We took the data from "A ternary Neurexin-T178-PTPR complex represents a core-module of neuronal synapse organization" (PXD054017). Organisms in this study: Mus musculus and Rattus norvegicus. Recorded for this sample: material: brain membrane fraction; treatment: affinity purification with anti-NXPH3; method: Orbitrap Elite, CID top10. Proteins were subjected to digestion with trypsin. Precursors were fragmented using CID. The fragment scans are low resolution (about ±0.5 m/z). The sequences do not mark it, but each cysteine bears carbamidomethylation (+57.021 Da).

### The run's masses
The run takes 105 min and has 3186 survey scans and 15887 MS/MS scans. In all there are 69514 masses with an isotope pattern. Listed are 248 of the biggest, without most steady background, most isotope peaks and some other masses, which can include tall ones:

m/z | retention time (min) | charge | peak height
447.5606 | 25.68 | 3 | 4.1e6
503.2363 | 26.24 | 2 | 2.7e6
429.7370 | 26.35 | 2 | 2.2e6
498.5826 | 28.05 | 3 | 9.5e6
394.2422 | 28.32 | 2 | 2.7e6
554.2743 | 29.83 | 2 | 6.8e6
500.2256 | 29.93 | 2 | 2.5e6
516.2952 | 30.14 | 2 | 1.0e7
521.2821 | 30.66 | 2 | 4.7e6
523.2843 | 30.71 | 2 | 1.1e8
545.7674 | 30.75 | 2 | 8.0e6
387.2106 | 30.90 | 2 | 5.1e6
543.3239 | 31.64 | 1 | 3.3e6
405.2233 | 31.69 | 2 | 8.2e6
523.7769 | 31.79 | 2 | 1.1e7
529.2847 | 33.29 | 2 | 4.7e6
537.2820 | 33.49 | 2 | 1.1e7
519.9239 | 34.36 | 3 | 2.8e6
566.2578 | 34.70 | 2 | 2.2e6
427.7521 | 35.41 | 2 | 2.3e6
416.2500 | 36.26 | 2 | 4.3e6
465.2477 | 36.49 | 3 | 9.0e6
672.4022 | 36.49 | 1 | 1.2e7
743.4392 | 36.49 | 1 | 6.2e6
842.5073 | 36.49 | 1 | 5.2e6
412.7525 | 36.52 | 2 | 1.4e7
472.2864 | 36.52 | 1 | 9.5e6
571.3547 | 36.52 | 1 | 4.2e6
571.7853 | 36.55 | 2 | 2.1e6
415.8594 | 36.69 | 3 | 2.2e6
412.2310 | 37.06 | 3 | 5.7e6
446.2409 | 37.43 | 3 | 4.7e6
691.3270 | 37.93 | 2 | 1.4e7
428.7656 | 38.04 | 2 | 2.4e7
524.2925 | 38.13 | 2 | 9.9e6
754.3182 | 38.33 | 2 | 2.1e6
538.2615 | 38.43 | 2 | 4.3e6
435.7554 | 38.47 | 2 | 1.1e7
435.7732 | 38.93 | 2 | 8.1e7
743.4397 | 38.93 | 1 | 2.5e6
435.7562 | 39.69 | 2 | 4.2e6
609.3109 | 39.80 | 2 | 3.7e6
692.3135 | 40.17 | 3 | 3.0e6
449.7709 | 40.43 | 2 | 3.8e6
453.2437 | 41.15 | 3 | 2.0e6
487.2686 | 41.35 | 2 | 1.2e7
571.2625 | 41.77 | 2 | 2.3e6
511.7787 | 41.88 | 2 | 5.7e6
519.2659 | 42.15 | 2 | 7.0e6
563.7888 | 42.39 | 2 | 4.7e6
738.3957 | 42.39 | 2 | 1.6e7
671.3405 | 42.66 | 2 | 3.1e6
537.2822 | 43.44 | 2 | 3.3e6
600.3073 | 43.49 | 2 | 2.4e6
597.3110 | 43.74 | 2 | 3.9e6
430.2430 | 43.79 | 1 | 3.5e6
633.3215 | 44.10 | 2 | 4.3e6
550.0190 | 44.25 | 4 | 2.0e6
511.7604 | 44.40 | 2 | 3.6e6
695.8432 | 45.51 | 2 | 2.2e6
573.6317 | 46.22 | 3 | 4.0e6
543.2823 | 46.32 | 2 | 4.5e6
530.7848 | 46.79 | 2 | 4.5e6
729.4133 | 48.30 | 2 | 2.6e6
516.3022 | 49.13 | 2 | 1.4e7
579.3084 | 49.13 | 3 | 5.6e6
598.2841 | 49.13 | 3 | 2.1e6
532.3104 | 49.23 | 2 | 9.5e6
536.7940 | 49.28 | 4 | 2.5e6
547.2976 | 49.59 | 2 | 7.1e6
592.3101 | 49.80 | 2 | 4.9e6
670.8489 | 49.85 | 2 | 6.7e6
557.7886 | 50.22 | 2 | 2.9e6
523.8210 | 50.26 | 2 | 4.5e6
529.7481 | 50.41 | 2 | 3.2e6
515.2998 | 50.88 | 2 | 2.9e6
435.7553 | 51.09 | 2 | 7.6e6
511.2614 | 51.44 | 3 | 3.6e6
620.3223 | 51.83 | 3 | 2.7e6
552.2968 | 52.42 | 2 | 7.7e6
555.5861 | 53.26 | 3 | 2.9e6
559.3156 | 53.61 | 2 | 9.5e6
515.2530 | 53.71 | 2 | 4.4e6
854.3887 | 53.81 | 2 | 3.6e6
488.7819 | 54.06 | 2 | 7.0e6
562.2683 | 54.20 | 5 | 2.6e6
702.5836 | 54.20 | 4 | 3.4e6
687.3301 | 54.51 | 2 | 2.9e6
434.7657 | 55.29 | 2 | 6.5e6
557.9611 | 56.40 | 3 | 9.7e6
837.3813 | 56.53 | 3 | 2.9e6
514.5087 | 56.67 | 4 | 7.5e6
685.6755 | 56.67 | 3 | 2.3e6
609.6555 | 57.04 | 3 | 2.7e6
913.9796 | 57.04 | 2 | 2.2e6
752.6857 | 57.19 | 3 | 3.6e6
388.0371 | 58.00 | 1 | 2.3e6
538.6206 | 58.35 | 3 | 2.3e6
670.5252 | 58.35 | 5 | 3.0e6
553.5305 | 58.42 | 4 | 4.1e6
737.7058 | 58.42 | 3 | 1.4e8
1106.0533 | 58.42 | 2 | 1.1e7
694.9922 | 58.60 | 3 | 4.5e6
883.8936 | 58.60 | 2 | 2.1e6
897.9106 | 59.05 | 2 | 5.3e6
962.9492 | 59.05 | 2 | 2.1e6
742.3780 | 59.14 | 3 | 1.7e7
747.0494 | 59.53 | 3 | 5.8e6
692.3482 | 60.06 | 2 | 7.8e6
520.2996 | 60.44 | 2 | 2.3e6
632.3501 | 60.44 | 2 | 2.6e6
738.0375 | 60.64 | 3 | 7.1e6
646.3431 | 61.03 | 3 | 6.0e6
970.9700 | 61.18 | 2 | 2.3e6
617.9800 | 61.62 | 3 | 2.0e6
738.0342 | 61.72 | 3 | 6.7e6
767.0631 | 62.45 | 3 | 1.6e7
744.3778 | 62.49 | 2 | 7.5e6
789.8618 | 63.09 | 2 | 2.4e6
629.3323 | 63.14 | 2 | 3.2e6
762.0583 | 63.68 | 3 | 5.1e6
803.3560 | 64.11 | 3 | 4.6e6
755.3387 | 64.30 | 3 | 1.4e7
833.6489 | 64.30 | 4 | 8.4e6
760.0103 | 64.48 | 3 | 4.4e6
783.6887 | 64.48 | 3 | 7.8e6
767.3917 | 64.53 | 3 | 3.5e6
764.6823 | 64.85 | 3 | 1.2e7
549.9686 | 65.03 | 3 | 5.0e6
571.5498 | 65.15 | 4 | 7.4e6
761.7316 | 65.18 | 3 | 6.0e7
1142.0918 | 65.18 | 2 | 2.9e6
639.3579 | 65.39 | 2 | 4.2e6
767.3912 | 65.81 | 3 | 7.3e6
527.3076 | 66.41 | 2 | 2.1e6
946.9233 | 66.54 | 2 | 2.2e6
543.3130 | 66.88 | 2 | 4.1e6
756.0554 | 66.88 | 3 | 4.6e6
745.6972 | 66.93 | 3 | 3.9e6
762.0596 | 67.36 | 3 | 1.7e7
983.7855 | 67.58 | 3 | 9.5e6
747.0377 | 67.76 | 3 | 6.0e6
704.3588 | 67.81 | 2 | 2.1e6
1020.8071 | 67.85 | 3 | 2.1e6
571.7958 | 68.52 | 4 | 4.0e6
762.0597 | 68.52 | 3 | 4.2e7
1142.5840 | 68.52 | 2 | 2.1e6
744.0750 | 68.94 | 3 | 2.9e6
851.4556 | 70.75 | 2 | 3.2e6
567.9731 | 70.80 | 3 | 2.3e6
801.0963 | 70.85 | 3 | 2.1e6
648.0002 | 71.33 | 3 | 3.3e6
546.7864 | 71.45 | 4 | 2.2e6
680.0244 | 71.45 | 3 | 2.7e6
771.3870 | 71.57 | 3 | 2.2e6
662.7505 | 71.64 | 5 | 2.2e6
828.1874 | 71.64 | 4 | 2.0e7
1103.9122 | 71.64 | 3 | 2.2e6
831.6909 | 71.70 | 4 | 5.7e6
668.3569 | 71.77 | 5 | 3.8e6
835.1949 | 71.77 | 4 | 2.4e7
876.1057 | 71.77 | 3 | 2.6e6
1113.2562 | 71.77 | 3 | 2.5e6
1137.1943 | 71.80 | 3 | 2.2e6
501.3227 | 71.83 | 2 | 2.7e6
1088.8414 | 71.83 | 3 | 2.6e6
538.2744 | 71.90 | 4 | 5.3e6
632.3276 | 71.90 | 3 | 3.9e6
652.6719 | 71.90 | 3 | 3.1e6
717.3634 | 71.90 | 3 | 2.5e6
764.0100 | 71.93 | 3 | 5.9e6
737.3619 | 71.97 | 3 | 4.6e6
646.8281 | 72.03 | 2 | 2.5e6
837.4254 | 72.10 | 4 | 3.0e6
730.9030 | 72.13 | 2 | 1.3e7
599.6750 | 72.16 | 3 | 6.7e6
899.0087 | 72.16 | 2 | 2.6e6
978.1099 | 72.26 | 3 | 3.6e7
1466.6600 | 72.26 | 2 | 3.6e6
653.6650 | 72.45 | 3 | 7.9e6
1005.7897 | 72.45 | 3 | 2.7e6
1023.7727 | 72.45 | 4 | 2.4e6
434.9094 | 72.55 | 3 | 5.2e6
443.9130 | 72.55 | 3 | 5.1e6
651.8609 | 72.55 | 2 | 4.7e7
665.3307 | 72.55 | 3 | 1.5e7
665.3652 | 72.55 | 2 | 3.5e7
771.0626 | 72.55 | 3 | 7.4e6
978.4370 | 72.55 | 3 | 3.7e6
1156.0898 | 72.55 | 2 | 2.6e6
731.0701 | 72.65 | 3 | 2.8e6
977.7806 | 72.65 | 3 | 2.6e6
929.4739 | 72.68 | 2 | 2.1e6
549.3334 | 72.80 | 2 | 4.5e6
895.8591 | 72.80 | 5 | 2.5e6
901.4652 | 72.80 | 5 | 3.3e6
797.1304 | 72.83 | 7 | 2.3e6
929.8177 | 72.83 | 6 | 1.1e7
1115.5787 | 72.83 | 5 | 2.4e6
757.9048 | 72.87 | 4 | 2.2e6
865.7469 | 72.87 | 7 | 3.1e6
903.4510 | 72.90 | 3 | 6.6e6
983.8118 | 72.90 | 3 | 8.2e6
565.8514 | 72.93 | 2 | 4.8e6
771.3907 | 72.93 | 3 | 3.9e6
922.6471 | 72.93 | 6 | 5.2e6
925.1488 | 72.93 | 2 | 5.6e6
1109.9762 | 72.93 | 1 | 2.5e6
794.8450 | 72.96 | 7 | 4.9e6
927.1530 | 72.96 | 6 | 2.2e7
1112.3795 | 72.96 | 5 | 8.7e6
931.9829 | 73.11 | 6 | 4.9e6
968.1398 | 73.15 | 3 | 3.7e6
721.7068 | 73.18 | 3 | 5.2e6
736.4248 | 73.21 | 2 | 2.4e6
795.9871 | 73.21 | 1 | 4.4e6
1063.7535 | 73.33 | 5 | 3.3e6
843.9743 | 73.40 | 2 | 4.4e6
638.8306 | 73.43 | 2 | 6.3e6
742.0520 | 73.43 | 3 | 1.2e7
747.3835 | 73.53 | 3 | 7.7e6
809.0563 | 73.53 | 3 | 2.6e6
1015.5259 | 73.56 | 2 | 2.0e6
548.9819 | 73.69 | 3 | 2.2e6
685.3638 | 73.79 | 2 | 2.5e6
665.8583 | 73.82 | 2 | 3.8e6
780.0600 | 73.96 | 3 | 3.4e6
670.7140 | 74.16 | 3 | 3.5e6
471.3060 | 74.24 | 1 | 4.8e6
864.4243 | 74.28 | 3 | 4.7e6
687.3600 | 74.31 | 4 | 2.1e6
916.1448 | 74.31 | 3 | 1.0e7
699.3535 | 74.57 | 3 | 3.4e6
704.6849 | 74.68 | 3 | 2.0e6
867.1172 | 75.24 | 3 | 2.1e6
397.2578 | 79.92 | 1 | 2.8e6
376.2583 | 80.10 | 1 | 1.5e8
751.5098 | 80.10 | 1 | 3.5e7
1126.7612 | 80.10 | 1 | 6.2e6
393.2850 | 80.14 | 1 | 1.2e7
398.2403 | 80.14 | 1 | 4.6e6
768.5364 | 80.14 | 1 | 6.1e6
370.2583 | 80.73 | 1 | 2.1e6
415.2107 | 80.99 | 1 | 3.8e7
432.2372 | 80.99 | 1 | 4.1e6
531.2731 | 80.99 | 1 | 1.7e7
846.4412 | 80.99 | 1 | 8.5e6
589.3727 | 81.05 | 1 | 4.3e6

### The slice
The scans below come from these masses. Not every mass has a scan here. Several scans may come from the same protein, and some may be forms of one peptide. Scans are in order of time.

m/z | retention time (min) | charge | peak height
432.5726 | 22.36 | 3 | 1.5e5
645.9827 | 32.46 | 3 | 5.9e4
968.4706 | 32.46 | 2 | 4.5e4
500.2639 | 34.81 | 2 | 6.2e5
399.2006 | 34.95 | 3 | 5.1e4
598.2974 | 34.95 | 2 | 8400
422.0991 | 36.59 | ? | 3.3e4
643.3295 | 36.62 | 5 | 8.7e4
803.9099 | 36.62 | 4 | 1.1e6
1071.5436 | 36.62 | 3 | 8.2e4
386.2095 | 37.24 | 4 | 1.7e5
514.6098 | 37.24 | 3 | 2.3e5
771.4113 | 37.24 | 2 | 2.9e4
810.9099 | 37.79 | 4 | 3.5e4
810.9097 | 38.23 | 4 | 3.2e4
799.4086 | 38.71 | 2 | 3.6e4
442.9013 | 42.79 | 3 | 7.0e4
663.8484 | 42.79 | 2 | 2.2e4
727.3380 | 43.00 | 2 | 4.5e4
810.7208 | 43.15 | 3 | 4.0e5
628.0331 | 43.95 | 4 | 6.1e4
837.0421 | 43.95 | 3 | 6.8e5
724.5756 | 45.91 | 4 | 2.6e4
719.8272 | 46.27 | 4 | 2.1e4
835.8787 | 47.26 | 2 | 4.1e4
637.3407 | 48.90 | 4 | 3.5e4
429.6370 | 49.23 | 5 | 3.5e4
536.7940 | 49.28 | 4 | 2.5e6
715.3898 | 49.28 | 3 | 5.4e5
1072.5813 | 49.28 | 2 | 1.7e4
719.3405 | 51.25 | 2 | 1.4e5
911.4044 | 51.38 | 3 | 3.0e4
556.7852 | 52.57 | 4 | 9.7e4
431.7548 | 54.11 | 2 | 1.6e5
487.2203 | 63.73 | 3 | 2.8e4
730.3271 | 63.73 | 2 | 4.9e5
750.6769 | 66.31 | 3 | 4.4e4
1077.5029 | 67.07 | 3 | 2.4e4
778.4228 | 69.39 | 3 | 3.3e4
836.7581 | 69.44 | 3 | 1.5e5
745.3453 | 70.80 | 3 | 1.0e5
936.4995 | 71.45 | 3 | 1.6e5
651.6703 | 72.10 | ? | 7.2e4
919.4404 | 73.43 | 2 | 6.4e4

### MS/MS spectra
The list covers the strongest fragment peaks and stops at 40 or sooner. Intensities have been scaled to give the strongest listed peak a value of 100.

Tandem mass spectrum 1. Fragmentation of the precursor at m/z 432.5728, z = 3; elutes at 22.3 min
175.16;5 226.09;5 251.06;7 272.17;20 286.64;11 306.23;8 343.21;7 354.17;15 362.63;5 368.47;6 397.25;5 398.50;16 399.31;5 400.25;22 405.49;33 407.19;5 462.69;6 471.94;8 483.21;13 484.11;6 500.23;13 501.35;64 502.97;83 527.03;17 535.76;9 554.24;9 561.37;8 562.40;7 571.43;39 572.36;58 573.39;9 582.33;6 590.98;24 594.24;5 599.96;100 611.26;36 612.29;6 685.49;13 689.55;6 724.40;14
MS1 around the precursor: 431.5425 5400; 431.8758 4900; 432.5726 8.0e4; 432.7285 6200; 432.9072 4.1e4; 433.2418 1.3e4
Labelled peaks: 175.16 (y1+) | 226.09 (b3+) | 272.17 (y2+) | 286.64 (y5++) | 306.23 (b6++) | 343.21 (y6++) | 354.17 (b4+) | 362.63 (b7++) | 398.50 (b8++ or y7-H2O++) | 400.25 (y3+) | 407.19 (y7++) | 471.94 (y8++) | 483.21 (b5+) | 501.35 (y4+) | 527.03 (y9-H2O++) | 535.76 (y9++) | 561.37 (b11++) | 571.43 (y10++) | 572.36 (y5+) | 573.39 (y5+ isotope) | 590.98 (y11-H2O++) | 594.24 (b6-NH3+) | 599.96 (y11++) | 611.26 (b6+) | 612.29 (b6+ isotope) | 685.49 (y6+) | 724.40 (b7+)
Rank 1: PGAQEQLATKPR, probability 99%
Protein: Gap junction gamma-2 protein (Gjc2, Q8BQU6)

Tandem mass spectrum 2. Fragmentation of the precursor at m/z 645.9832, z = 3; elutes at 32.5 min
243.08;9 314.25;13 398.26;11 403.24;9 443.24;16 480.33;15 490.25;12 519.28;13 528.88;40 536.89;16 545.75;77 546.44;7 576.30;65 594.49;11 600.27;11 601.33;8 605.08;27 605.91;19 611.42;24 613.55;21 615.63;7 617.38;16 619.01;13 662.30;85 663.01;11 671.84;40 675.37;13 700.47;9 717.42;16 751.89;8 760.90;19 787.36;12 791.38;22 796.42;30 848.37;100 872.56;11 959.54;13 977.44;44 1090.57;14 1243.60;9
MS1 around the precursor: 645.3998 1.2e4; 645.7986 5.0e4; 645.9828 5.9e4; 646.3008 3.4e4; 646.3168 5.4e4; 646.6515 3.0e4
Labelled peaks: 398.26 (b5+) | 480.33 (b12++) | 519.28 (y4+) | 576.30 (y5+) | 619.01 (y13++) | 671.84 (b17-H2O++) | 675.37 (y6+) | 700.47 (b9+ or b18-H2O++) | 717.42 (y16-H2O++) | 760.90 (y17-H2O++) | 787.36 (b10+) | 796.42 (y18-H2O++) | 959.54 (b12+) | 977.44 (y10+) | 1243.60 (b16-H2O+)
Rank 1: VGGLASGTGSATSGGTVGEQSR, probability 90%
Protein: Gap junction gamma-2 protein (Gjc2, Q8BQU6)

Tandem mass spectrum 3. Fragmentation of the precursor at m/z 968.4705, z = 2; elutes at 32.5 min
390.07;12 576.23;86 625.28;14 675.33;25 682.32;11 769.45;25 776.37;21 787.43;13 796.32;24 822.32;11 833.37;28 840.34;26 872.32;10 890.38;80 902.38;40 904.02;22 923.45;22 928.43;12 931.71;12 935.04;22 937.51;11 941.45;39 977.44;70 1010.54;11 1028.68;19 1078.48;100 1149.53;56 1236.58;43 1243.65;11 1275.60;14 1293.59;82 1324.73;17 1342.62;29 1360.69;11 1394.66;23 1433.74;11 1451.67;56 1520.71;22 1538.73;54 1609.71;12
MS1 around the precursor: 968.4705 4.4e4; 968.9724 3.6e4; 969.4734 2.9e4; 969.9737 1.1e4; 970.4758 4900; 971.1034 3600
Same neutral mass as scan 2, in a different charge state and at about the same time. The peaks in common include that scan's b10+, y5+, y6+ and y10+.
Labelled peaks: 390.07 (y3+) | 576.23 (y5+) | 625.28 (b8-H2O+) | 675.33 (y6+) | 682.32 (b9-H2O+) | 769.45 (b10-H2O+) | 776.37 (y7+) | 787.43 (b10+) | 796.32 (y18-H2O++) | 833.37 (y8+) | 840.34 (b11-H2O+) | 872.32 (y9-H2O+) | 890.38 (y9+) | 941.45 (b12-H2O+) | 977.44 (y10+) | 1078.48 (y11+) | 1149.53 (y12+) | 1236.58 (y13+) | 1243.65 (b16-H2O+) | 1275.60 (y14-H2O+) | 1293.59 (y14+) | 1342.62 (b17-H2O+) | 1360.69 (b17+) | 1394.66 (y15+) | 1433.74 (y16-H2O+) | 1451.67 (y16+) | 1520.71 (y17-H2O+) | 1538.73 (y17+) | 1609.71 (y18+)
Rank 1: VGGLASGTGSATSGGTVGEQSR, probability 99%
Protein: Gap junction gamma-2 protein (Gjc2, Q8BQU6)

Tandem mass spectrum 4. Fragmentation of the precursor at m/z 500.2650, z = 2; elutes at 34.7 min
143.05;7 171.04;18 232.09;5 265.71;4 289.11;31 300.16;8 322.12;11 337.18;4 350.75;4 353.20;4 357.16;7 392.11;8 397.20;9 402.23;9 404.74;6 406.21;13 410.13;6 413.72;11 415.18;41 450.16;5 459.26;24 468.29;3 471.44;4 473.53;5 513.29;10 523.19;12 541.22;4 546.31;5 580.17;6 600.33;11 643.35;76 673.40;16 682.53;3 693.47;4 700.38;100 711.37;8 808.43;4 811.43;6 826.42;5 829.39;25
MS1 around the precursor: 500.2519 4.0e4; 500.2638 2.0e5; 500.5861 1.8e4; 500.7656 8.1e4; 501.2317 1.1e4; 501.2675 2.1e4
Labelled peaks: 143.05 (a2+) | 171.04 (b2+) | 232.09 (y2+) | 289.11 (y3+) | 300.16 (b3+) | 322.12 (y7++) | 350.75 (y8++) | 357.16 (b4+) | 402.23 (y4+) | 406.21 (y9-H2O++) | 415.18 (y9++) | 459.26 (y5+) | 513.29 (a6+) | 523.19 (b6-H2O+) | 541.22 (b6+) | 546.31 (y6+) | 580.17 (b7-H2O+) | 643.35 (y7+) | 693.47 (b8-H2O+) | 700.38 (y8+) | 711.37 (b8+) | 811.43 (y9-H2O+) | 829.39 (y9+)
Rank 1: GLEGPSGLGGR, probability 99%
Protein: Protein turtle homolog B (Igsf9b, E9PZ19)

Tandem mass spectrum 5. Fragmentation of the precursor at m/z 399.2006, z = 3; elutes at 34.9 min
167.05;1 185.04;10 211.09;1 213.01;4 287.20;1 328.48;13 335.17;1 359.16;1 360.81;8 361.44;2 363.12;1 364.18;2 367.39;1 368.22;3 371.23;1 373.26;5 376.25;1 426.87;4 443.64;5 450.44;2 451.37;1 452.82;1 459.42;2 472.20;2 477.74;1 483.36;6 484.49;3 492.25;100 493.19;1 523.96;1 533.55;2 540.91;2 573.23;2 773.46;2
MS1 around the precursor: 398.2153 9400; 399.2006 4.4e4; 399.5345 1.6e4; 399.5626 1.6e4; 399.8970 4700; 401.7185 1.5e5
Labelled peaks: 185.04 (a2+) | 213.01 (b2+) | 328.48 (y8+++) | 360.81 (y9+++) | 443.64 (y7++) | 483.36 (y8-H2O++) | 492.25 (y8++) | 540.91 (y9++)
Rank 1: DPPLSITHCR, probability 99%
Protein: Protein turtle homolog B (Igsf9b, E9PZ19)

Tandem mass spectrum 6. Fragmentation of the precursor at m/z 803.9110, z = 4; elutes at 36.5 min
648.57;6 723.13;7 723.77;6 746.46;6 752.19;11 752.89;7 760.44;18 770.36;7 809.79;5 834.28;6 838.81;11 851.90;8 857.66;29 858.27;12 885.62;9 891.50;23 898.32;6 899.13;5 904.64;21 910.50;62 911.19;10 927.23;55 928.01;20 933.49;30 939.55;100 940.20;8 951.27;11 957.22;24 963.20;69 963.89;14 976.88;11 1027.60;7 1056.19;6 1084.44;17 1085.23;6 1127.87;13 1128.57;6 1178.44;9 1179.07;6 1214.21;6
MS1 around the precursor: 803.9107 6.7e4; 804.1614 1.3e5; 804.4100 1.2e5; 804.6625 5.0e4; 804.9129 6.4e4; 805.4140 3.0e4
Labelled peaks: 648.57 (y12++) | 752.19 (y22+++) | 838.81 (y25+++) | 857.66 (y26+++) | 858.27 (b11+) | 891.50 (y27+++) | 910.50 (y28+++) | 927.23 (y17++) | 939.55 (y29+++) | 963.20 (y30+++) | 976.88 (y18++) | 1084.44 (y21++) | 1127.87 (y22++) | 1178.44 (y23++)
Rank 1: VGGLASGTGSATSGGTVGEQSRPGAQEQLATKPR, probability 90%
Protein: Gap junction gamma-2 protein (Gjc2, Q8BQU6)

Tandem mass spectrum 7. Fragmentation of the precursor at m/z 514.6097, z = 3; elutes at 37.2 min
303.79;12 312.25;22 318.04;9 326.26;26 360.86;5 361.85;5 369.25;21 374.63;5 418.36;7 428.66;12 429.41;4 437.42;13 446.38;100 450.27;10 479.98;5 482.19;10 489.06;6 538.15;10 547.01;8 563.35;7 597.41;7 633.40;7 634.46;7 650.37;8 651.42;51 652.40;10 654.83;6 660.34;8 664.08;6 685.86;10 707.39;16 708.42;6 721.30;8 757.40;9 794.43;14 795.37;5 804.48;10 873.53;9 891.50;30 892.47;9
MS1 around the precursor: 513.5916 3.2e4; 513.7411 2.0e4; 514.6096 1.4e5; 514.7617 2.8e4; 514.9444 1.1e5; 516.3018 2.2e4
Labelled peaks: 374.63 (b7++) | 418.36 (b8++) | 446.38 (y8++) | 450.27 (y3+) | 547.01 (b11++) | 563.35 (y4+) | 650.37 (y5+) | 651.42 (b6+) | 652.40 (b6+ isotope) | 654.83 (y12-H2O++) | 664.08 (y12++) | 707.39 (y6+) | 708.42 (y6+ isotope) | 794.43 (y7+) | 795.37 (y7+ isotope) | 891.50 (y8+)
Rank 1: SKHNALPSGSLQFR, probability 99%
Protein: Protein turtle homolog B (Igsf9b, E9PZ19)

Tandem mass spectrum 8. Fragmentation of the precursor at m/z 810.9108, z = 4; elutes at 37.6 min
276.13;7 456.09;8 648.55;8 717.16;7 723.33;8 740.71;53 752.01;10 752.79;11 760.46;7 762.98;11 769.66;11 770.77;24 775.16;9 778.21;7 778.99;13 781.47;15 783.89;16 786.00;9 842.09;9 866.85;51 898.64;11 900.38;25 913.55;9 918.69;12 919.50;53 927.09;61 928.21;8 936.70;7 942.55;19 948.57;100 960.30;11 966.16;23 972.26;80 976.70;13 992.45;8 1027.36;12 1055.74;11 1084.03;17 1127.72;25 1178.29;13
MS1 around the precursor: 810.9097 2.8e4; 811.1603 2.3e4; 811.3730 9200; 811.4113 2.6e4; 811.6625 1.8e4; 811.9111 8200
Labelled peaks: 648.55 (y12++) | 778.99 (b19-H2O++) | 786.00 (y23+++) | 866.85 (y26+++) | 898.64 (y16++) | 919.50 (y28+++) | 927.09 (y17++) | 942.55 (y8+) | 948.57 (y29+++) | 972.26 (y30+++) | 976.70 (y18++) | 1027.36 (y19++) | 1055.74 (y20++) | 1084.03 (y21++) | 1127.72 (y22++) | 1178.29 (y23++)
Rank 1: VGGLASGTGS(+27.99)ATSGGTVGEQSRPGAQEQLATKPR, probability 10% / VGGLAS(+27.99)GTGSATSGGTVGEQSRPGAQEQLATKPR, probability 10% / (+27.99)-VGGLASGTGSATSGGTVGEQSRPGAQEQLATKPR, probability 5% / VGGLASGT(+27.99)GSATSGGTVGEQSRPGAQEQLATKPR, probability 5%
Same sequence; the site is what is uncertain.
Protein: Gap junction gamma-2 protein (Gjc2, Q8BQU6), if the peptide is right

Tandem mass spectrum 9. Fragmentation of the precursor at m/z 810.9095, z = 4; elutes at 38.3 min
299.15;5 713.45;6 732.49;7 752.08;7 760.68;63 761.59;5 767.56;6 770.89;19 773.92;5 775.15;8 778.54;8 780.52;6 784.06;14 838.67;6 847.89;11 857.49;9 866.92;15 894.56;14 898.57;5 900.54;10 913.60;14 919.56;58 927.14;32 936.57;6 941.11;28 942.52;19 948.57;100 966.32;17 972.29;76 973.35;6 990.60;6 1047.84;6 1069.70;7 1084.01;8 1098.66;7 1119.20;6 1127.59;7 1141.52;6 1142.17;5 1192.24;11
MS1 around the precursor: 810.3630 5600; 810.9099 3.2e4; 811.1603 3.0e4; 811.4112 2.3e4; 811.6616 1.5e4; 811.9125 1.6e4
Labelled peaks: 299.15 (a4+) | 713.45 (y6+) | 732.49 (y21+++) | 773.92 (b19++) | 784.06 (y14++) | 847.89 (y25+++ or y15++) | 866.92 (y26+++) | 894.56 (y27-H2O+++) | 900.54 (y27+++) | 913.60 (y28-H2O+++) | 919.56 (y28+++) | 941.11 (y17++) | 942.52 (y29-H2O+++ or b12-NH3+) | 948.57 (y29+++) | 966.32 (y30-H2O+++) | 972.29 (y30+++) | 1069.70 (y20++) | 1098.66 (y9+) | 1141.52 (y22++)
Rank 1: VGGLASGTGSATSGGTVGEQSRPGAQEQLAT(+27.99)KPR, probability 40% / VGGLASGTGSATSGGTVGEQSRPGAQEQLATK(+27.99)PR, probability 25% / VGGLASGTGSATSGGTVGEQS(+27.99)RPGAQEQLATKPR, probability 10%
Same sequence; the site is what is uncertain.
Protein: Gap junction gamma-2 protein (Gjc2, Q8BQU6), if the peptide is right

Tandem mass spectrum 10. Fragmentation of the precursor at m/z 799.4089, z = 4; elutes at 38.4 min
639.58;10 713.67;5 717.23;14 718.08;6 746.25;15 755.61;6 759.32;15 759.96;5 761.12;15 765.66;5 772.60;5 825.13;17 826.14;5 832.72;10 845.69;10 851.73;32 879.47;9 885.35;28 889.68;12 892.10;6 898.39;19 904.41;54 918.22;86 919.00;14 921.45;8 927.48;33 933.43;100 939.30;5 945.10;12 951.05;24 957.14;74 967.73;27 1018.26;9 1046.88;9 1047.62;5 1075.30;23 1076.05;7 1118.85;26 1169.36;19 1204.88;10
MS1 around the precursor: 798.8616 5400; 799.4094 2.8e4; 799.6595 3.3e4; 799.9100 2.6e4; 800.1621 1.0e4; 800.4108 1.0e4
Labelled peaks: no assignments
Rank 1: no confident match

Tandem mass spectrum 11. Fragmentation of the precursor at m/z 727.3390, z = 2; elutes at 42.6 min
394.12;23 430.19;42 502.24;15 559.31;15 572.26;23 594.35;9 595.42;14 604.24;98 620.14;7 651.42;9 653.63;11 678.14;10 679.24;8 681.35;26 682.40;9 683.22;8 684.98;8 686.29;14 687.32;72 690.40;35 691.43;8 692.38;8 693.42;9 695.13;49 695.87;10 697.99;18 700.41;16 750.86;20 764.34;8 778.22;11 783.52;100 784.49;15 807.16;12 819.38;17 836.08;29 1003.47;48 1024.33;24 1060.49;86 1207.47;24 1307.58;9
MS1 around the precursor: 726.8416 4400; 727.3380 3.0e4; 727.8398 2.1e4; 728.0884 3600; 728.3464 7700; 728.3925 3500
Labelled peaks: 394.12 (b3+) | 430.19 (y4+) | 502.24 (y9++) | 559.31 (y5+) | 595.42 (y11-H2O++) | 604.24 (y11++) | 690.40 (y6+) | 691.43 (y6+ isotope) | 764.34 (b7+) | 819.38 (y7+) | 1003.47 (y9+) | 1024.33 (b9+) | 1060.49 (y10+) | 1207.47 (y11+) | 1307.58 (b12+)
Rank 1: FVM(+15.99)GPSEMEPSVK, probability 99%
Protein: Protein turtle homolog B (Igsf9b, E9PZ19)

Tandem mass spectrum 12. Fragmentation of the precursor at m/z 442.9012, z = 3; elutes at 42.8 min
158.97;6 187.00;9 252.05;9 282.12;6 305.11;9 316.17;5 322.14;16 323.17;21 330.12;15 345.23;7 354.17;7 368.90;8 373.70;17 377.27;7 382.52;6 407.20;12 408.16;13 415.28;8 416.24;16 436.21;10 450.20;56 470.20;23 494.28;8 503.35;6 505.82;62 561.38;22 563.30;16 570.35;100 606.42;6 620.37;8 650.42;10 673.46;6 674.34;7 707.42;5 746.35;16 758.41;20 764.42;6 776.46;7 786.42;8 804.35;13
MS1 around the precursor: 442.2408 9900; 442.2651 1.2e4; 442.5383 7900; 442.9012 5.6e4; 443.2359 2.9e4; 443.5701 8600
Against scan 7, the neutral mass is about 215.13 Da lighter. Shared peaks include that scan's y3+, y4+, y5+ and y6+. Moved by the same mass: scan 7's b6+ to 436.21 (b4+ here).
Labelled peaks: 252.05 (b2+) | 282.12 (y4++) | 305.11 (b3-H2O+ or y2-NH3+) | 322.14 (y2+) | 323.17 (b3+) | 330.12 (b7-H2O++) | 345.23 (y6-H2O++) | 354.17 (y6++) | 373.70 (b8-H2O++) | 382.52 (b8++) | 436.21 (b4+) | 450.20 (y3+) | 563.30 (y4+) | 620.37 (b6+) | 650.42 (y5+) | 707.42 (y6+) | 746.35 (b8-H2O+) | 764.42 (b8+) | 776.46 (y7-H2O+)
Rank 1: HNALPSGSLQFR, probability 99%
Protein: Protein turtle homolog B (Igsf9b, E9PZ19)

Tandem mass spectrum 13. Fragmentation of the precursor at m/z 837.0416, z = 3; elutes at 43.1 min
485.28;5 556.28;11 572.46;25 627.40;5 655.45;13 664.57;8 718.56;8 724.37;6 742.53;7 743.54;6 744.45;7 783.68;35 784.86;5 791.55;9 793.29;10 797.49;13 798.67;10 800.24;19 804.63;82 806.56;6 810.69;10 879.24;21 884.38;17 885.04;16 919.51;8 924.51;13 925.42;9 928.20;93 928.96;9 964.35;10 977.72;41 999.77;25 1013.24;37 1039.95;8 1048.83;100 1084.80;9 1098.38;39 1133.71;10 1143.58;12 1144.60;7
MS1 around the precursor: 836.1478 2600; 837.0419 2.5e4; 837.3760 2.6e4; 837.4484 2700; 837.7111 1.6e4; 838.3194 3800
Labelled peaks: 485.28 (b6+) | 556.28 (b7+) | 572.46 (y11++) | 627.40 (a8+) | 655.45 (b8+) | 664.57 (y13-H3PO4++) | 718.56 (y7+) | 724.37 (b9-H2O+) | 791.55 (y14++) | 804.63 (parent-H3PO4+++) | 879.24 (y17-H3PO4++) | 884.38 (y16++) | 928.20 (y17++) | 977.72 (y18++) | 999.77 (y20-H3PO4++) | 1013.24 (y19++) | 1048.83 (y20++) | 1084.80 (y22-H3PO4++ or b12+) | 1098.38 (y21++) | 1133.71 (y22++) | 1143.58 (y11+) | 1144.60 (y11+ isotope)
Rank 1: DGAAVAAVSADRDS(+79.97)PPCAGLNATSR, probability 65%
Protein: Gap junction gamma-2 protein (Gjc2, Q8BQU6), if the peptide is right

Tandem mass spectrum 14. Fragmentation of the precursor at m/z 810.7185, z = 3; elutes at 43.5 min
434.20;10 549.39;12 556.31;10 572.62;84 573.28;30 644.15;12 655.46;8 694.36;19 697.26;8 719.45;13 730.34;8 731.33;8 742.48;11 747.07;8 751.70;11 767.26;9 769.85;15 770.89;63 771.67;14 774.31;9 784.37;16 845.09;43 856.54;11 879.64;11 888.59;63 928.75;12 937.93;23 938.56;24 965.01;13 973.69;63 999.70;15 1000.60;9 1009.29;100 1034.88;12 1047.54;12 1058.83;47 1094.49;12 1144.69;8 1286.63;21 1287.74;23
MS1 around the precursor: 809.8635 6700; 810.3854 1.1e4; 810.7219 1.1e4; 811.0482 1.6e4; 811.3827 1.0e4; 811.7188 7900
Labelled peaks: 434.20 (y4+) | 549.39 (y5+) | 556.31 (b7+) | 644.15 (b14++) | 655.46 (b8+) | 719.45 (y7+) | 742.48 (b9+) | 845.09 (y16++) | 856.54 (b18++) | 879.64 (y17-H2O++) | 888.59 (y17++) | 937.93 (y18++) | 973.69 (y19++) | 1009.29 (y20++) | 1034.88 (b22++) | 1047.54 (y10+) | 1058.83 (y21++) | 1094.49 (y22++) | 1144.69 (y11+) | 1286.63 (b14+)
Rank 1: DGAAVAAVSADRDSPPCAGLN(+0.98)ATSR, probability 95%
Protein: Gap junction gamma-2 protein (Gjc2, Q8BQU6)

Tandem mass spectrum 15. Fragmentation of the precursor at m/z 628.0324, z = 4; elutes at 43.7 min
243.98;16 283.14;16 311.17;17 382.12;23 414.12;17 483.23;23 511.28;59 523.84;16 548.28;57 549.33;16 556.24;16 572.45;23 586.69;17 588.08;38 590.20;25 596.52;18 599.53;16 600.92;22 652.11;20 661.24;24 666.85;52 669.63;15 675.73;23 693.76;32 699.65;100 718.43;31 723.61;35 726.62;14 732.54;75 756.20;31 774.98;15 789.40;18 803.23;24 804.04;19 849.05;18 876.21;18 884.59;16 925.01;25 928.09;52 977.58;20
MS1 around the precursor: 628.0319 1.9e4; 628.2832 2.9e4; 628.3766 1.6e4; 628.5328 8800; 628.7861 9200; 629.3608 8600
Against scan 14, the neutral mass is about 78.97 Da heavier. The peaks in common include that scan's b7+. Moved by the same mass, divided by the ion's charge: scan 14's y16++ to 884.59, y17++ to 928.09, y18++ to 977.58.
Labelled peaks: 243.98 (b3+) | 414.12 (b5+) | 523.84 (y10++) | 548.28 (y5+) | 549.33 (y5+ isotope) | 556.24 (b7+) | 572.45 (y11++) | 590.20 (y16+++) | 652.11 (y18+++) | 661.24 (y6+) | 718.43 (y7+) | 732.54 (b15++ or y21+++) | 756.20 (y22+++) | 789.40 (y8+) | 849.05 (y15++) | 884.59 (y16++) | 925.01 (b19++) | 928.09 (y17++) | 977.58 (y18++)
Rank 1: DGAAVAAVSADRDS(+79.97)PPCAGLNATSR, probability 55% / DGAAVAAVS(+79.97)ADRDSPPCAGLNATSR, probability 25%
Same sequence; the site is what is uncertain.
Protein: Gap junction gamma-2 protein (Gjc2, Q8BQU6), if the peptide is right

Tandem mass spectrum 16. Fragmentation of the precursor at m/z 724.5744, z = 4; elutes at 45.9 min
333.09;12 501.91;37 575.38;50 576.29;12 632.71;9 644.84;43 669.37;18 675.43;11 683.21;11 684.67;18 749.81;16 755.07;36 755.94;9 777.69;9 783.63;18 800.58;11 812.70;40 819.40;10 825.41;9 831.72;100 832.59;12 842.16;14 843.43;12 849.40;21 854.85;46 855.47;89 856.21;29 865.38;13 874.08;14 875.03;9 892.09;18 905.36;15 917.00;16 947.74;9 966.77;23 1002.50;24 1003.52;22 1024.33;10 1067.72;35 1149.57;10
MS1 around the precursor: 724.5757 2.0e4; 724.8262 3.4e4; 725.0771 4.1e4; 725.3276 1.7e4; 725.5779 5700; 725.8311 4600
Labelled peaks: 333.09 (b3+) | 501.91 (y9++) | 575.38 (y10++) | 675.43 (y6+) | 683.21 (y18+++) | 749.81 (y20+++) | 755.07 (y13++) | 783.63 (y21+++) | 812.70 (y22+++) | 819.40 (y14++) | 831.72 (y23+++) | 849.40 (b9+) | 854.85 (y15++) | 874.08 (b17++) | 905.36 (y8+) | 947.74 (b18++) | 966.77 (y17++) | 1002.50 (y9+) | 1024.33 (y18++) | 1067.72 (y19++) | 1149.57 (y10+)
Rank 1: M(+15.99)GQAGSTISNSHAQ(+0.98)PFDFPDDSQNAKK, probability 65% / M(+15.99)GQAGSTISN(+0.98)SHAQPFDFPDDSQNAKK, probability 20%
Same sequence; the site is what is uncertain.
Protein: Gap junction alpha-1 protein (Gja1, P23242)

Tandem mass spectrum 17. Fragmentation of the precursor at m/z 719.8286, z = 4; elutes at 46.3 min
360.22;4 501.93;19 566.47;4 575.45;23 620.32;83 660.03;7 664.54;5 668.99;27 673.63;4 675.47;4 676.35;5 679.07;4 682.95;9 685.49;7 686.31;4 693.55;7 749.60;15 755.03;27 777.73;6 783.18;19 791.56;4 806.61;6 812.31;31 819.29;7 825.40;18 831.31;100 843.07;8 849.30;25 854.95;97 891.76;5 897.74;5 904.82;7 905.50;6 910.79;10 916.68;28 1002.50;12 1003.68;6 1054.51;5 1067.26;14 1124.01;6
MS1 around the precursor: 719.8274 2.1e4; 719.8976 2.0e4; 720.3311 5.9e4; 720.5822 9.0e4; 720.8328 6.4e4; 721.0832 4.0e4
Labelled peaks: 501.93 (y9++) | 575.45 (y10++) | 620.32 (b13++) | 675.47 (y6+) | 682.95 (y18+++) | 749.60 (y20+++) | 755.03 (y13++) | 783.18 (y21+++) | 825.40 (y23+++) | 831.31 (b9+) | 843.07 (y24-H2O+++ or y24-NH3+++) | 905.50 (y8+) | 910.79 (y26+++ or b26+++) | 1002.50 (y9+) | 1003.68 (y9+ isotope) | 1067.26 (y19++)
Rank 1: M(+15.99)GQAGS(-18.01)TISNSHAQPFDFPDDSQNAKK, probability 25% / M(+15.99)GQAGST(-18.01)ISNSHAQPFDFPDDSQNAKK, probability 25% / M(+15.99)GQAGSTISNS(-18.01)HAQPFDFPDDSQNAKK, probability 20% / M(+15.99)GQAGSTIS(-18.01)NSHAQPFDFPDDSQNAKK, probability 10%
Same sequence; the site is what is uncertain.
Protein: Gap junction alpha-1 protein (Gja1, P23242), if the peptide is right

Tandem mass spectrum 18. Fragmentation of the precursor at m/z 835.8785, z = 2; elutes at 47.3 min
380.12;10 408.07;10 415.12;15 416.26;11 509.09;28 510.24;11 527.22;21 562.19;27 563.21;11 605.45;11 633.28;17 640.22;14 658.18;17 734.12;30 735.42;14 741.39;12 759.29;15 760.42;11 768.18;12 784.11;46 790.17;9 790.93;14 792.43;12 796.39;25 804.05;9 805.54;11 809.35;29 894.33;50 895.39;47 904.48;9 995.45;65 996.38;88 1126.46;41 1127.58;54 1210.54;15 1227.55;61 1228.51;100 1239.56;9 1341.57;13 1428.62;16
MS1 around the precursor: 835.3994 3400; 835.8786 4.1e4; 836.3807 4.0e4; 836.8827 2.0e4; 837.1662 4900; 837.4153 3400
Labelled peaks: 415.12 (y4+) | 527.22 (b6-H2O+) | 562.19 (y5+) | 563.21 (y5+ isotope) | 633.28 (y6+) | 658.18 (b7-H2O+) | 759.29 (b8-H2O+) | 894.33 (y8+) | 995.45 (y9+) | 1126.46 (y10+) | 1210.54 (y11-NH3+) | 1227.55 (y11+) | 1228.51 (a12+)
Rank 1: EGGSITMTCTAFGNPK, probability 99%
Protein: Protein turtle homolog B (Igsf9b, E9PZ19)

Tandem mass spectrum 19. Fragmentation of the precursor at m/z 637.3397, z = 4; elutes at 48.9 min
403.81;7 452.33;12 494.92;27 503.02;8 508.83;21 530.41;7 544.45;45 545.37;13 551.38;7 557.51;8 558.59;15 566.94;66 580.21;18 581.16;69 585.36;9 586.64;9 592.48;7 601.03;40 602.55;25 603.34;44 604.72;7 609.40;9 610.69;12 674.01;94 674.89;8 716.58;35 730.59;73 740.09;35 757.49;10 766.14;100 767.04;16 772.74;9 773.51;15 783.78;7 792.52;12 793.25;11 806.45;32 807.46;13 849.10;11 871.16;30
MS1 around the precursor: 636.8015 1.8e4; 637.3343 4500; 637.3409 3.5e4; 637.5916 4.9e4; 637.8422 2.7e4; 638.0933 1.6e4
Labelled peaks: 403.81 (b8++) | 452.33 (b9++) | 508.83 (b10++) | 544.45 (b11++) | 566.94 (y10++) | 581.16 (y16+++) | 601.03 (b12++) | 674.01 (y12++) | 730.59 (y13++) | 766.14 (y14++) | 772.74 (b15++) | 806.45 (b8+) | 807.46 (b8+ isotope) | 871.16 (y16++)
Rank 1: VAAGHELQPLAIVDQ(+0.98)RPSSRASSR, probability 60% / VAAGHELQPLAIVDQR(+0.98)PSSRASSR, probability 15% / VAAGHELQPLAIVDQRPSSR(+0.98)ASSR, probability 10%
Same sequence; the site is what is uncertain.
Protein: Gap junction alpha-1 protein (Gja1, P23242), if the peptide is right

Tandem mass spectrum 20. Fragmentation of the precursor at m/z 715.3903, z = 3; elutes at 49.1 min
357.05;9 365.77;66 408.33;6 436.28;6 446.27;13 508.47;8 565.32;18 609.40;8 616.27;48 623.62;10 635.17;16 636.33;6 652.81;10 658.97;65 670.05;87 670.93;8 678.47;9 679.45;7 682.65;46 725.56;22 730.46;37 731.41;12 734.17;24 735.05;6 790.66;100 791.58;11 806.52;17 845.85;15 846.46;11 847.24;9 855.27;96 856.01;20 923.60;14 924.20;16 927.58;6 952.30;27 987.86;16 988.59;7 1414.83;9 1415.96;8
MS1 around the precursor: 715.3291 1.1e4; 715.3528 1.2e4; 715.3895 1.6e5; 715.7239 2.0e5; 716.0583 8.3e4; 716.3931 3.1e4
Labelled peaks: 365.77 (y6++) | 408.33 (a5+) | 436.28 (b5+) | 446.27 (y4+) | 565.32 (b6+) | 616.27 (y16+++) | 635.17 (y17+++) | 658.97 (y18+++) | 670.05 (y12++) | 678.47 (b7+) | 682.65 (y19+++) | 730.46 (y6+) | 731.41 (y6+ isotope) | 734.17 (y13++) | 790.66 (y14++) | 806.52 (b8+) | 855.27 (y15++) | 923.60 (y16++) | 927.58 (y8-NH3+) | 952.30 (y17++) | 987.86 (y18++) | 988.59 (a10+) | 1414.83 (b14+) | 1415.96 (b14+ isotope)
Rank 1: VAAGHELQPLAIVDQRPSSR, probability 99%
Protein: Gap junction alpha-1 protein (Gja1, P23242)

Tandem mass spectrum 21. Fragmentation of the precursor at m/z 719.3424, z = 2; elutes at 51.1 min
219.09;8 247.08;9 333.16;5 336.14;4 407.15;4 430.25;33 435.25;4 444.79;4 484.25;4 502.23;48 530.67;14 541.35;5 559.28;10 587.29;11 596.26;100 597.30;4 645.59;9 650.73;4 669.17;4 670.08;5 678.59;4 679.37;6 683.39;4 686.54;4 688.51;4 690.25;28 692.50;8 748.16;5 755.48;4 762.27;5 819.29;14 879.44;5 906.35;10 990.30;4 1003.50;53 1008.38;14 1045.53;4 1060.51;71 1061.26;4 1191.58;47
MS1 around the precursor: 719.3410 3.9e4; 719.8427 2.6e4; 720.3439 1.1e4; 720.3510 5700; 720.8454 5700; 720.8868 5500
Relative to scan 11, the neutral mass is about 15.99 Da lighter. Recurring here: that scan's y4+, y5+, y6+, y7+, y9+, y9++ and y10+. Shifted by that mass, divided by the ion's charge: that scan's b7+ to 748.16, b9+ to 1008.38, y11+ to 1191.58, y11++ to 596.26.
Labelled peaks: 219.09 (a2+) | 247.08 (b2+) | 333.16 (y3+) | 407.15 (a4+) | 430.25 (y4+) | 435.25 (b4+) | 444.79 (y8-H2O++) | 502.23 (y9++) | 530.67 (y10++) | 541.35 (y5-H2O+) | 559.28 (y5+) | 587.29 (y11-H2O++) | 596.26 (y11++) | 645.59 (y12++) | 690.25 (y6+) | 748.16 (b7+) | 819.29 (y7+) | 879.44 (b8+) | 906.35 (y8+) | 990.30 (b9-H2O+) | 1003.50 (y9+) | 1008.38 (b9+) | 1060.51 (y10+) | 1191.58 (y11+)
Rank 1: FVMGPSEMEPSVK, probability 99%
Protein: Protein turtle homolog B (Igsf9b, E9PZ19)

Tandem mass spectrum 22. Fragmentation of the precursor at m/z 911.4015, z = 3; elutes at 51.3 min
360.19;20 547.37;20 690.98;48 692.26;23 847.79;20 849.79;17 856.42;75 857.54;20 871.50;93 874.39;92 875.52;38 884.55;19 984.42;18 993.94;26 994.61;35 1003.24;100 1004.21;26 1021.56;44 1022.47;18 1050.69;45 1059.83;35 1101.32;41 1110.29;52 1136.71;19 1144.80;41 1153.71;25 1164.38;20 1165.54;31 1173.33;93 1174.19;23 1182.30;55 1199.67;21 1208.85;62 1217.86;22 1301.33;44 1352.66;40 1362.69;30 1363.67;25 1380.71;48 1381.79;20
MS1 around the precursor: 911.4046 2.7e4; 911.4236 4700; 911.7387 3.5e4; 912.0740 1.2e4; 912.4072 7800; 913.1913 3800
Labelled peaks: no assignments
Rank 1: no confident match

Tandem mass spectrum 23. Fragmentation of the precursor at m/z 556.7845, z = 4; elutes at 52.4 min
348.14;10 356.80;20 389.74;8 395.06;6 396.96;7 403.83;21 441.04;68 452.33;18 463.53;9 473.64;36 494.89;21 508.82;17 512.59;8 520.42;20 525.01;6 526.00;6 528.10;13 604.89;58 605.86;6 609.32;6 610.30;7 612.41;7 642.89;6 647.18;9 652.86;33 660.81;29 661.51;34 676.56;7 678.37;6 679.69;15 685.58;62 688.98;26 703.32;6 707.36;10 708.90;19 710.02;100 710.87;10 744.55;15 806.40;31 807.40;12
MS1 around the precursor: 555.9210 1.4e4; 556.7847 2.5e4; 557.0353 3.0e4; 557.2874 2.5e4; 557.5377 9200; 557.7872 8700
Compared with scan 20, this peptide measures about 79.96 Da heavier. The peaks in common include that scan's b7+ and b8+. Shifted by that mass, divided by the ion's charge: that scan's y12++ to 710.02, y16+++ to 642.89, y18+++ to 685.58.
Labelled peaks: 356.80 (y6-H3PO4++) | 403.83 (b8++ or y10+++) | 452.33 (b9++) | 473.64 (y12+++) | 508.82 (b10++) | 520.42 (y9-H3PO4++) | 604.89 (y10++) | 612.41 (y11-H3PO4++) | 642.89 (y16+++) | 661.51 (y11++) | 678.37 (b7+) | 685.58 (y18+++) | 710.02 (y12++) | 806.40 (b8+) | 807.40 (b8+ isotope)
Rank 1: VAAGHELQPLAIVDQRPSS(+79.97)R, probability 50% / VAAGHELQPLAIVDQRPS(+79.97)SR, probability 45%
Same sequence; the site is what is uncertain.
Protein: Gap junction alpha-1 protein (Gja1, P23242)

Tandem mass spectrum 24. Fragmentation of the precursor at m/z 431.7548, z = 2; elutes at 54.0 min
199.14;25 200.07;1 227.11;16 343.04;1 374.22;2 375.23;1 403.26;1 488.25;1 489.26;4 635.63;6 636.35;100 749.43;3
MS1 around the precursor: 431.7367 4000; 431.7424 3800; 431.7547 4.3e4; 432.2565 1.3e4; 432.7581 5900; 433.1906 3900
Labelled peaks: no assignments
Rank 1: unidentified

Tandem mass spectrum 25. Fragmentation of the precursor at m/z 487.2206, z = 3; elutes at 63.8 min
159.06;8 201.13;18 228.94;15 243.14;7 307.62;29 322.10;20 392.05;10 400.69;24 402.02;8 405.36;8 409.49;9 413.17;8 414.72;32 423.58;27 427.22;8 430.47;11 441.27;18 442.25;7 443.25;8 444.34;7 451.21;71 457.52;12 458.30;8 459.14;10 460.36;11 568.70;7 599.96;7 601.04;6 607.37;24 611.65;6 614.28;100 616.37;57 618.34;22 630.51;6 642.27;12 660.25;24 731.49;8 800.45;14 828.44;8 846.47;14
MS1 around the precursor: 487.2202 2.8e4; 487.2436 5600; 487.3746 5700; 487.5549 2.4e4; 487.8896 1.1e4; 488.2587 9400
Labelled peaks: 159.06 (imm. W) | 201.13 (a2+) | 228.94 (b2+) | 307.62 (y4++) | 322.10 (y2+) | 400.69 (y5++) | 414.72 (b7-H2O++) | 423.58 (b7++) | 427.22 (b4-NH3+) | 451.21 (y3+) | 607.37 (y9-H2O++) | 614.28 (y4+) | 616.37 (y9++) | 642.27 (b6-H2O+) | 660.25 (b6+) | 800.45 (y5+) | 846.47 (b7+)
Rank 1: DLSQDTWYEFR, probability 99%
Protein: Protein turtle homolog B (Igsf9b, E9PZ19)

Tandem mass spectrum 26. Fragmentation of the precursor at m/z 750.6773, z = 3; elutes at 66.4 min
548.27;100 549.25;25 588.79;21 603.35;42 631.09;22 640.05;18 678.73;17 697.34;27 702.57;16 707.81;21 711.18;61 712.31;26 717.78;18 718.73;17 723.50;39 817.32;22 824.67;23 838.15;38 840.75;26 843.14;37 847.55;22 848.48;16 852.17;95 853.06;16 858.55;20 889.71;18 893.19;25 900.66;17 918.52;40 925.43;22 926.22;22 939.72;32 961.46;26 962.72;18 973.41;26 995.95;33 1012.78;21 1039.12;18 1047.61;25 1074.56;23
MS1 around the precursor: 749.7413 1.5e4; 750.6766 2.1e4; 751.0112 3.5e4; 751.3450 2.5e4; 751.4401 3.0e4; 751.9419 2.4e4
Labelled peaks: 548.27 (y4+) | 549.25 (y4+ isotope) | 588.79 (b10++) | 603.35 (b5+) | 702.57 (y11++) | 711.18 (y5+) | 712.31 (y5+ isotope) | 824.67 (y13++) | 843.14 (b14-H2O++) | 847.55 (b7+) | 852.17 (b14++) | 858.55 (y6+) | 900.66 (b15++) | 918.52 (b8+) | 973.41 (y7+) | 1047.61 (y17++ or b9+) | 1074.56 (y8+)
Rank 1: RIEGFPFAEETDM(+15.99)YPEFR, probability 99%
Protein: Protein turtle homolog B (Igsf9b, E9PZ19)

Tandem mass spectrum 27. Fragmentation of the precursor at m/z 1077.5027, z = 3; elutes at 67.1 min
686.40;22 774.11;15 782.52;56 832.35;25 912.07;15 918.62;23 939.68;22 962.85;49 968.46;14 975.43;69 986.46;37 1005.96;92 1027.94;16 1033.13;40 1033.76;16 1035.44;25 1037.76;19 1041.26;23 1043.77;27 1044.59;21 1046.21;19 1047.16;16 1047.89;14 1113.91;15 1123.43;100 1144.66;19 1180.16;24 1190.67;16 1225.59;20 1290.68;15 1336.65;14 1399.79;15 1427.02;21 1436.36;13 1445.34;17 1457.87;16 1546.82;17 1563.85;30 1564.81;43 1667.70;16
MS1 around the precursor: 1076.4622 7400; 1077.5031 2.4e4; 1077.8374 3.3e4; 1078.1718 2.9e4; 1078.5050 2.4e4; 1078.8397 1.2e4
Labelled peaks: 686.40 (y7+) | 782.52 (y15++) | 832.35 (y16++) | 912.07 (y17++) | 918.62 (y9+) | 962.85 (y18++) | 968.46 (b9-H2O+) | 975.43 (y10+) | 986.46 (b9+) | 1043.77 (b10+ or y19++) | 1123.43 (y21++) | 1144.66 (b11+) | 1546.82 (y15-NH3+) | 1563.85 (y15+) | 1667.70 (b15+)
Rank 1: IEEATEEALGTYTCVPYNTLGTMGQSAPAR, probability 90%
Protein: Protein turtle homolog B (Igsf9b, E9PZ19)

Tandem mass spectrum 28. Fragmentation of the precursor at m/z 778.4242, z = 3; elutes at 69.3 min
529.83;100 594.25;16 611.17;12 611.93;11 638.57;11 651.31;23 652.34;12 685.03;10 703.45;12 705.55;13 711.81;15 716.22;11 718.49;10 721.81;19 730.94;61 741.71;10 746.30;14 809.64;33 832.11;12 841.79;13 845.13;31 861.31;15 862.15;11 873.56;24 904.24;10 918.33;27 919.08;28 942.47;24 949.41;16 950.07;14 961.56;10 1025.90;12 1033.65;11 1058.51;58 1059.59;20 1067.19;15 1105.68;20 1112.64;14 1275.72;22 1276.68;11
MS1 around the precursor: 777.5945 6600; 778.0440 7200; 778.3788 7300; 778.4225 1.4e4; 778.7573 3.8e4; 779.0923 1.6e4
Labelled peaks: 529.83 (y10++) | 611.17 (y11++) | 730.94 (y14++) | 873.56 (b9+) | 904.24 (y8+) | 949.41 (y18++) | 961.56 (y9+) | 1033.65 (y20++) | 1058.51 (y10+) | 1059.59 (y10+ isotope) | 1112.64 (b12+) | 1275.72 (b13+) | 1276.68 (b13+ isotope)
Rank 1: GLPPAPLQVPAAYPGM(+15.99)LSLEAPK, probability 90%
Protein: Protein turtle homolog B (Igsf9b, E9PZ19)

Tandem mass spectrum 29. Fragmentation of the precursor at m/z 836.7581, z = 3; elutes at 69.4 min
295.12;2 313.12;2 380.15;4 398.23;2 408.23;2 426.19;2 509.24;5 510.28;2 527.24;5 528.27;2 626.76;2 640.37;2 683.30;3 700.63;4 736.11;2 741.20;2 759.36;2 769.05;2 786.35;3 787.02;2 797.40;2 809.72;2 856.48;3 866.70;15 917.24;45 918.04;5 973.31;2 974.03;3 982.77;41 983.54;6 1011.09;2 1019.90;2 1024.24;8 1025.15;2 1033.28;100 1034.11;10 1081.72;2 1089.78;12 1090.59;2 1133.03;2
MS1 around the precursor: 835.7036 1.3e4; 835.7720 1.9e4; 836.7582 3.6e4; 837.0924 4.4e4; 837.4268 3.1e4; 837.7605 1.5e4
Labelled peaks: 527.24 (b6-H2O+) | 528.27 (b6-H2O+ isotope) | 626.76 (y11++) | 700.63 (y12++) | 736.11 (y13++) | 786.35 (y14++) | 856.48 (y7+) | 866.70 (y15++) | 917.24 (y16++) | 982.77 (y17++) | 1033.28 (y18++) | 1089.78 (y19++) | 1133.03 (y20++)
Rank 1: EGGSITMTCTAFGNPKPIVTWLK, probability 99%
Protein: Protein turtle homolog B (Igsf9b, E9PZ19)

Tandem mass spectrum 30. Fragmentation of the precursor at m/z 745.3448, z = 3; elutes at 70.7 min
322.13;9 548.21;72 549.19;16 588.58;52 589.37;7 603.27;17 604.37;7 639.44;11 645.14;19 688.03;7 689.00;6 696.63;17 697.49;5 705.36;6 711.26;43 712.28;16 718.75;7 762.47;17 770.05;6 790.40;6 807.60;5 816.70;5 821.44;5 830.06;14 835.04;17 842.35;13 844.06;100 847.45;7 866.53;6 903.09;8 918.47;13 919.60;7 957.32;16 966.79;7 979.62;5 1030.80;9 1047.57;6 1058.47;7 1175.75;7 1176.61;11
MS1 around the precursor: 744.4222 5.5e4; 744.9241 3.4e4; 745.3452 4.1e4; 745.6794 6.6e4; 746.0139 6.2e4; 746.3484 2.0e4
Compared with scan 26, the neutral mass is about 16.00 Da lighter. The peaks in common include that scan's b5+, b7+, b10++, y4+ and y5+. Moved by the same mass, divided by the ion's charge: that scan's b14++ to 844.06, y6+ to 842.35, y7+ to 957.32, y8+ to 1058.47.
Labelled peaks: 322.13 (y2+) | 548.21 (y4+) | 549.19 (y4+ isotope) | 588.58 (b10++) | 603.27 (b5+) | 604.37 (b5+ isotope) | 639.44 (b11++) | 696.63 (b12++) | 711.26 (y5+) | 712.28 (y5+ isotope) | 762.47 (b13++) | 835.04 (b14-H2O++) | 842.35 (y6+) | 844.06 (b14++) | 847.45 (b7+) | 918.47 (b8+ or y15++) | 957.32 (y7+) | 1047.57 (b9+) | 1058.47 (y8+) | 1176.61 (b10+)
Rank 1: RIEGFPFAEETDMYPEFR, probability 99%
Protein: Protein turtle homolog B (Igsf9b, E9PZ19)

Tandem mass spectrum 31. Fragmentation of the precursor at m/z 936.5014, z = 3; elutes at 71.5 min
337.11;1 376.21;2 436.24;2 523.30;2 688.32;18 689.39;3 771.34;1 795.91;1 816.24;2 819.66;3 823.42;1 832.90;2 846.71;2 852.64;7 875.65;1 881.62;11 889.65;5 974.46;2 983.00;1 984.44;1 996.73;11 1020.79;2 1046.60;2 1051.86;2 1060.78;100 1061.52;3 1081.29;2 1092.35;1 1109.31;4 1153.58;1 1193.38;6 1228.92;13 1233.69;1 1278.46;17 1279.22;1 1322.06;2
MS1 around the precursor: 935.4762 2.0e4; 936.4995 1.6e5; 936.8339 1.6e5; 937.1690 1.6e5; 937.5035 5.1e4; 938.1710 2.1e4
Labelled peaks: 688.32 (y7+) | 689.39 (y7+ isotope) | 816.24 (y8+) | 819.66 (b23+++) | 852.64 (b24+++) | 881.62 (b25+++) | 889.65 (b16++) | 996.73 (b18++) | 1060.78 (b19++) | 1109.31 (b20++) | 1193.38 (b22++) | 1228.92 (b23++) | 1278.46 (b24++) | 1322.06 (b25++)
Rank 1: ARPRPGLLQQAEMSEITLQPPAAVSF, probability 90%
Protein: Protein turtle homolog B (Igsf9b, E9PZ19)

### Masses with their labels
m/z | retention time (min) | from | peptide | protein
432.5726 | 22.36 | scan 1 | PGAQEQLATKPR | Gjc2
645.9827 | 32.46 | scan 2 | VGGLASGTGSATSGGTVGEQSR | Gjc2
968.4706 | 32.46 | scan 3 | VGGLASGTGSATSGGTVGEQSR | Gjc2
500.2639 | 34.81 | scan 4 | GLEGPSGLGGR | Igsf9b
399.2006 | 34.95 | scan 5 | DPPLSITHCR | Igsf9b
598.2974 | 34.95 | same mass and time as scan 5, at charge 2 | DPPLSITHCR | Igsf9b
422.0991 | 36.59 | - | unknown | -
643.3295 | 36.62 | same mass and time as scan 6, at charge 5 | VGGLASGTGSATSGGTVGEQSRPGAQEQLATKPR | Gjc2
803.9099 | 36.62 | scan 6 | VGGLASGTGSATSGGTVGEQSRPGAQEQLATKPR | Gjc2
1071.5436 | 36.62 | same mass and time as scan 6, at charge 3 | VGGLASGTGSATSGGTVGEQSRPGAQEQLATKPR | Gjc2
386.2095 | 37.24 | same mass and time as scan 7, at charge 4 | SKHNALPSGSLQFR | Igsf9b
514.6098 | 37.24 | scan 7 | SKHNALPSGSLQFR | Igsf9b
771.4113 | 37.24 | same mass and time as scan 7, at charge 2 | SKHNALPSGSLQFR | Igsf9b
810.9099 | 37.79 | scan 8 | VGGLASGTGS(+27.99)ATSGGTVGEQSRPGAQEQLATKPR (only a guess) | Gjc2, if the peptide is right
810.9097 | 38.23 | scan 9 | VGGLASGTGSATSGGTVGEQSRPGAQEQLAT(+27.99)KPR (only a guess) | Gjc2, if the peptide is right
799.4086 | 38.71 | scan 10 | unknown | -
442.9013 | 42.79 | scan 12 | HNALPSGSLQFR | Igsf9b
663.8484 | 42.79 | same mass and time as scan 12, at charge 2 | HNALPSGSLQFR | Igsf9b
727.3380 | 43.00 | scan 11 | FVM(+15.99)GPSEMEPSVK | Igsf9b
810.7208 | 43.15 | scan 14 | DGAAVAAVSADRDSPPCAGLN(+0.98)ATSR | Gjc2
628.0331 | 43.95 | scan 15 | DGAAVAAVSADRDS(+79.97)PPCAGLNATSR (uncertain) | Gjc2, if the peptide is right
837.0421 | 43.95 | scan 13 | DGAAVAAVSADRDS(+79.97)PPCAGLNATSR (uncertain) | Gjc2, if the peptide is right
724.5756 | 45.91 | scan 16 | M(+15.99)GQAGSTISNSHAQ(+0.98)PFDFPDDSQNAKK (site uncertain) | Gja1
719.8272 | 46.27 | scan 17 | M(+15.99)GQAGS(-18.01)TISNSHAQPFDFPDDSQNAKK (only a guess) | Gja1, if the peptide is right
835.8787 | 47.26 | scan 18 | EGGSITMTCTAFGNPK | Igsf9b
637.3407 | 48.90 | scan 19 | VAAGHELQPLAIVDQ(+0.98)RPSSRASSR (uncertain) | Gja1, if the peptide is right
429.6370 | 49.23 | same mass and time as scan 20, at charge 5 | VAAGHELQPLAIVDQRPSSR | Gja1
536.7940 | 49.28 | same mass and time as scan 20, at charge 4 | VAAGHELQPLAIVDQRPSSR | Gja1
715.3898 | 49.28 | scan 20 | VAAGHELQPLAIVDQRPSSR | Gja1
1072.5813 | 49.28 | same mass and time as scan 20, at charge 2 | VAAGHELQPLAIVDQRPSSR | Gja1
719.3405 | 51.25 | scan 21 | FVMGPSEMEPSVK | Igsf9b
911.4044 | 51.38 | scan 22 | unknown | -
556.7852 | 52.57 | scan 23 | VAAGHELQPLAIVDQRPSS(+79.97)R (site uncertain) | Gja1
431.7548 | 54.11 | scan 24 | unknown | -
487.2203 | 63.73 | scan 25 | DLSQDTWYEFR | Igsf9b
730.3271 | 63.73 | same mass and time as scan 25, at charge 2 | DLSQDTWYEFR | Igsf9b
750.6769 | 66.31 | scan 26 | RIEGFPFAEETDM(+15.99)YPEFR | Igsf9b
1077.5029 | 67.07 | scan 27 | IEEATEEALGTYTCVPYNTLGTMGQSAPAR | Igsf9b
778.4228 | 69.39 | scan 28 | GLPPAPLQVPAAYPGM(+15.99)LSLEAPK | Igsf9b
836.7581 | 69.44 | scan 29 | EGGSITMTCTAFGNPKPIVTWLK | Igsf9b
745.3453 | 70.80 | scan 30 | RIEGFPFAEETDMYPEFR | Igsf9b
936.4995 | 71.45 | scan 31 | ARPRPGLLQQAEMSEITLQPPAAVSF | Igsf9b
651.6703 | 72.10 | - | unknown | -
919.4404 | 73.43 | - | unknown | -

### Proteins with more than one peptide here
- Scans 1, 2, 3, 6 and 14: 4 peptides of Gap junction gamma-2 protein (Gjc2, Q8BQU6). These scans cover residues 359-383 and 388-421 of its 440 residues. Scans 8, 9, 13 and 15 may belong here too.
- Scans 4, 5, 7, 11, 12, 18, 21, 25, 26, 27, 28, 29, 30 and 31: 12 peptides of Protein turtle homolog B (Igsf9b, E9PZ19). These scans cover residues 153-175, 384-413, 463-476, 675-685, 761-770, 858-870, 873-890, 936-946, 1079-1101 and 1222-1247 of its 1328 residues.
- Scans 16, 20 and 23: 2 peptides of Gap junction alpha-1 protein (Gja1, P23242). These scans cover residues 320-366 of its 382 residues. Scans 17 and 19 may belong here too.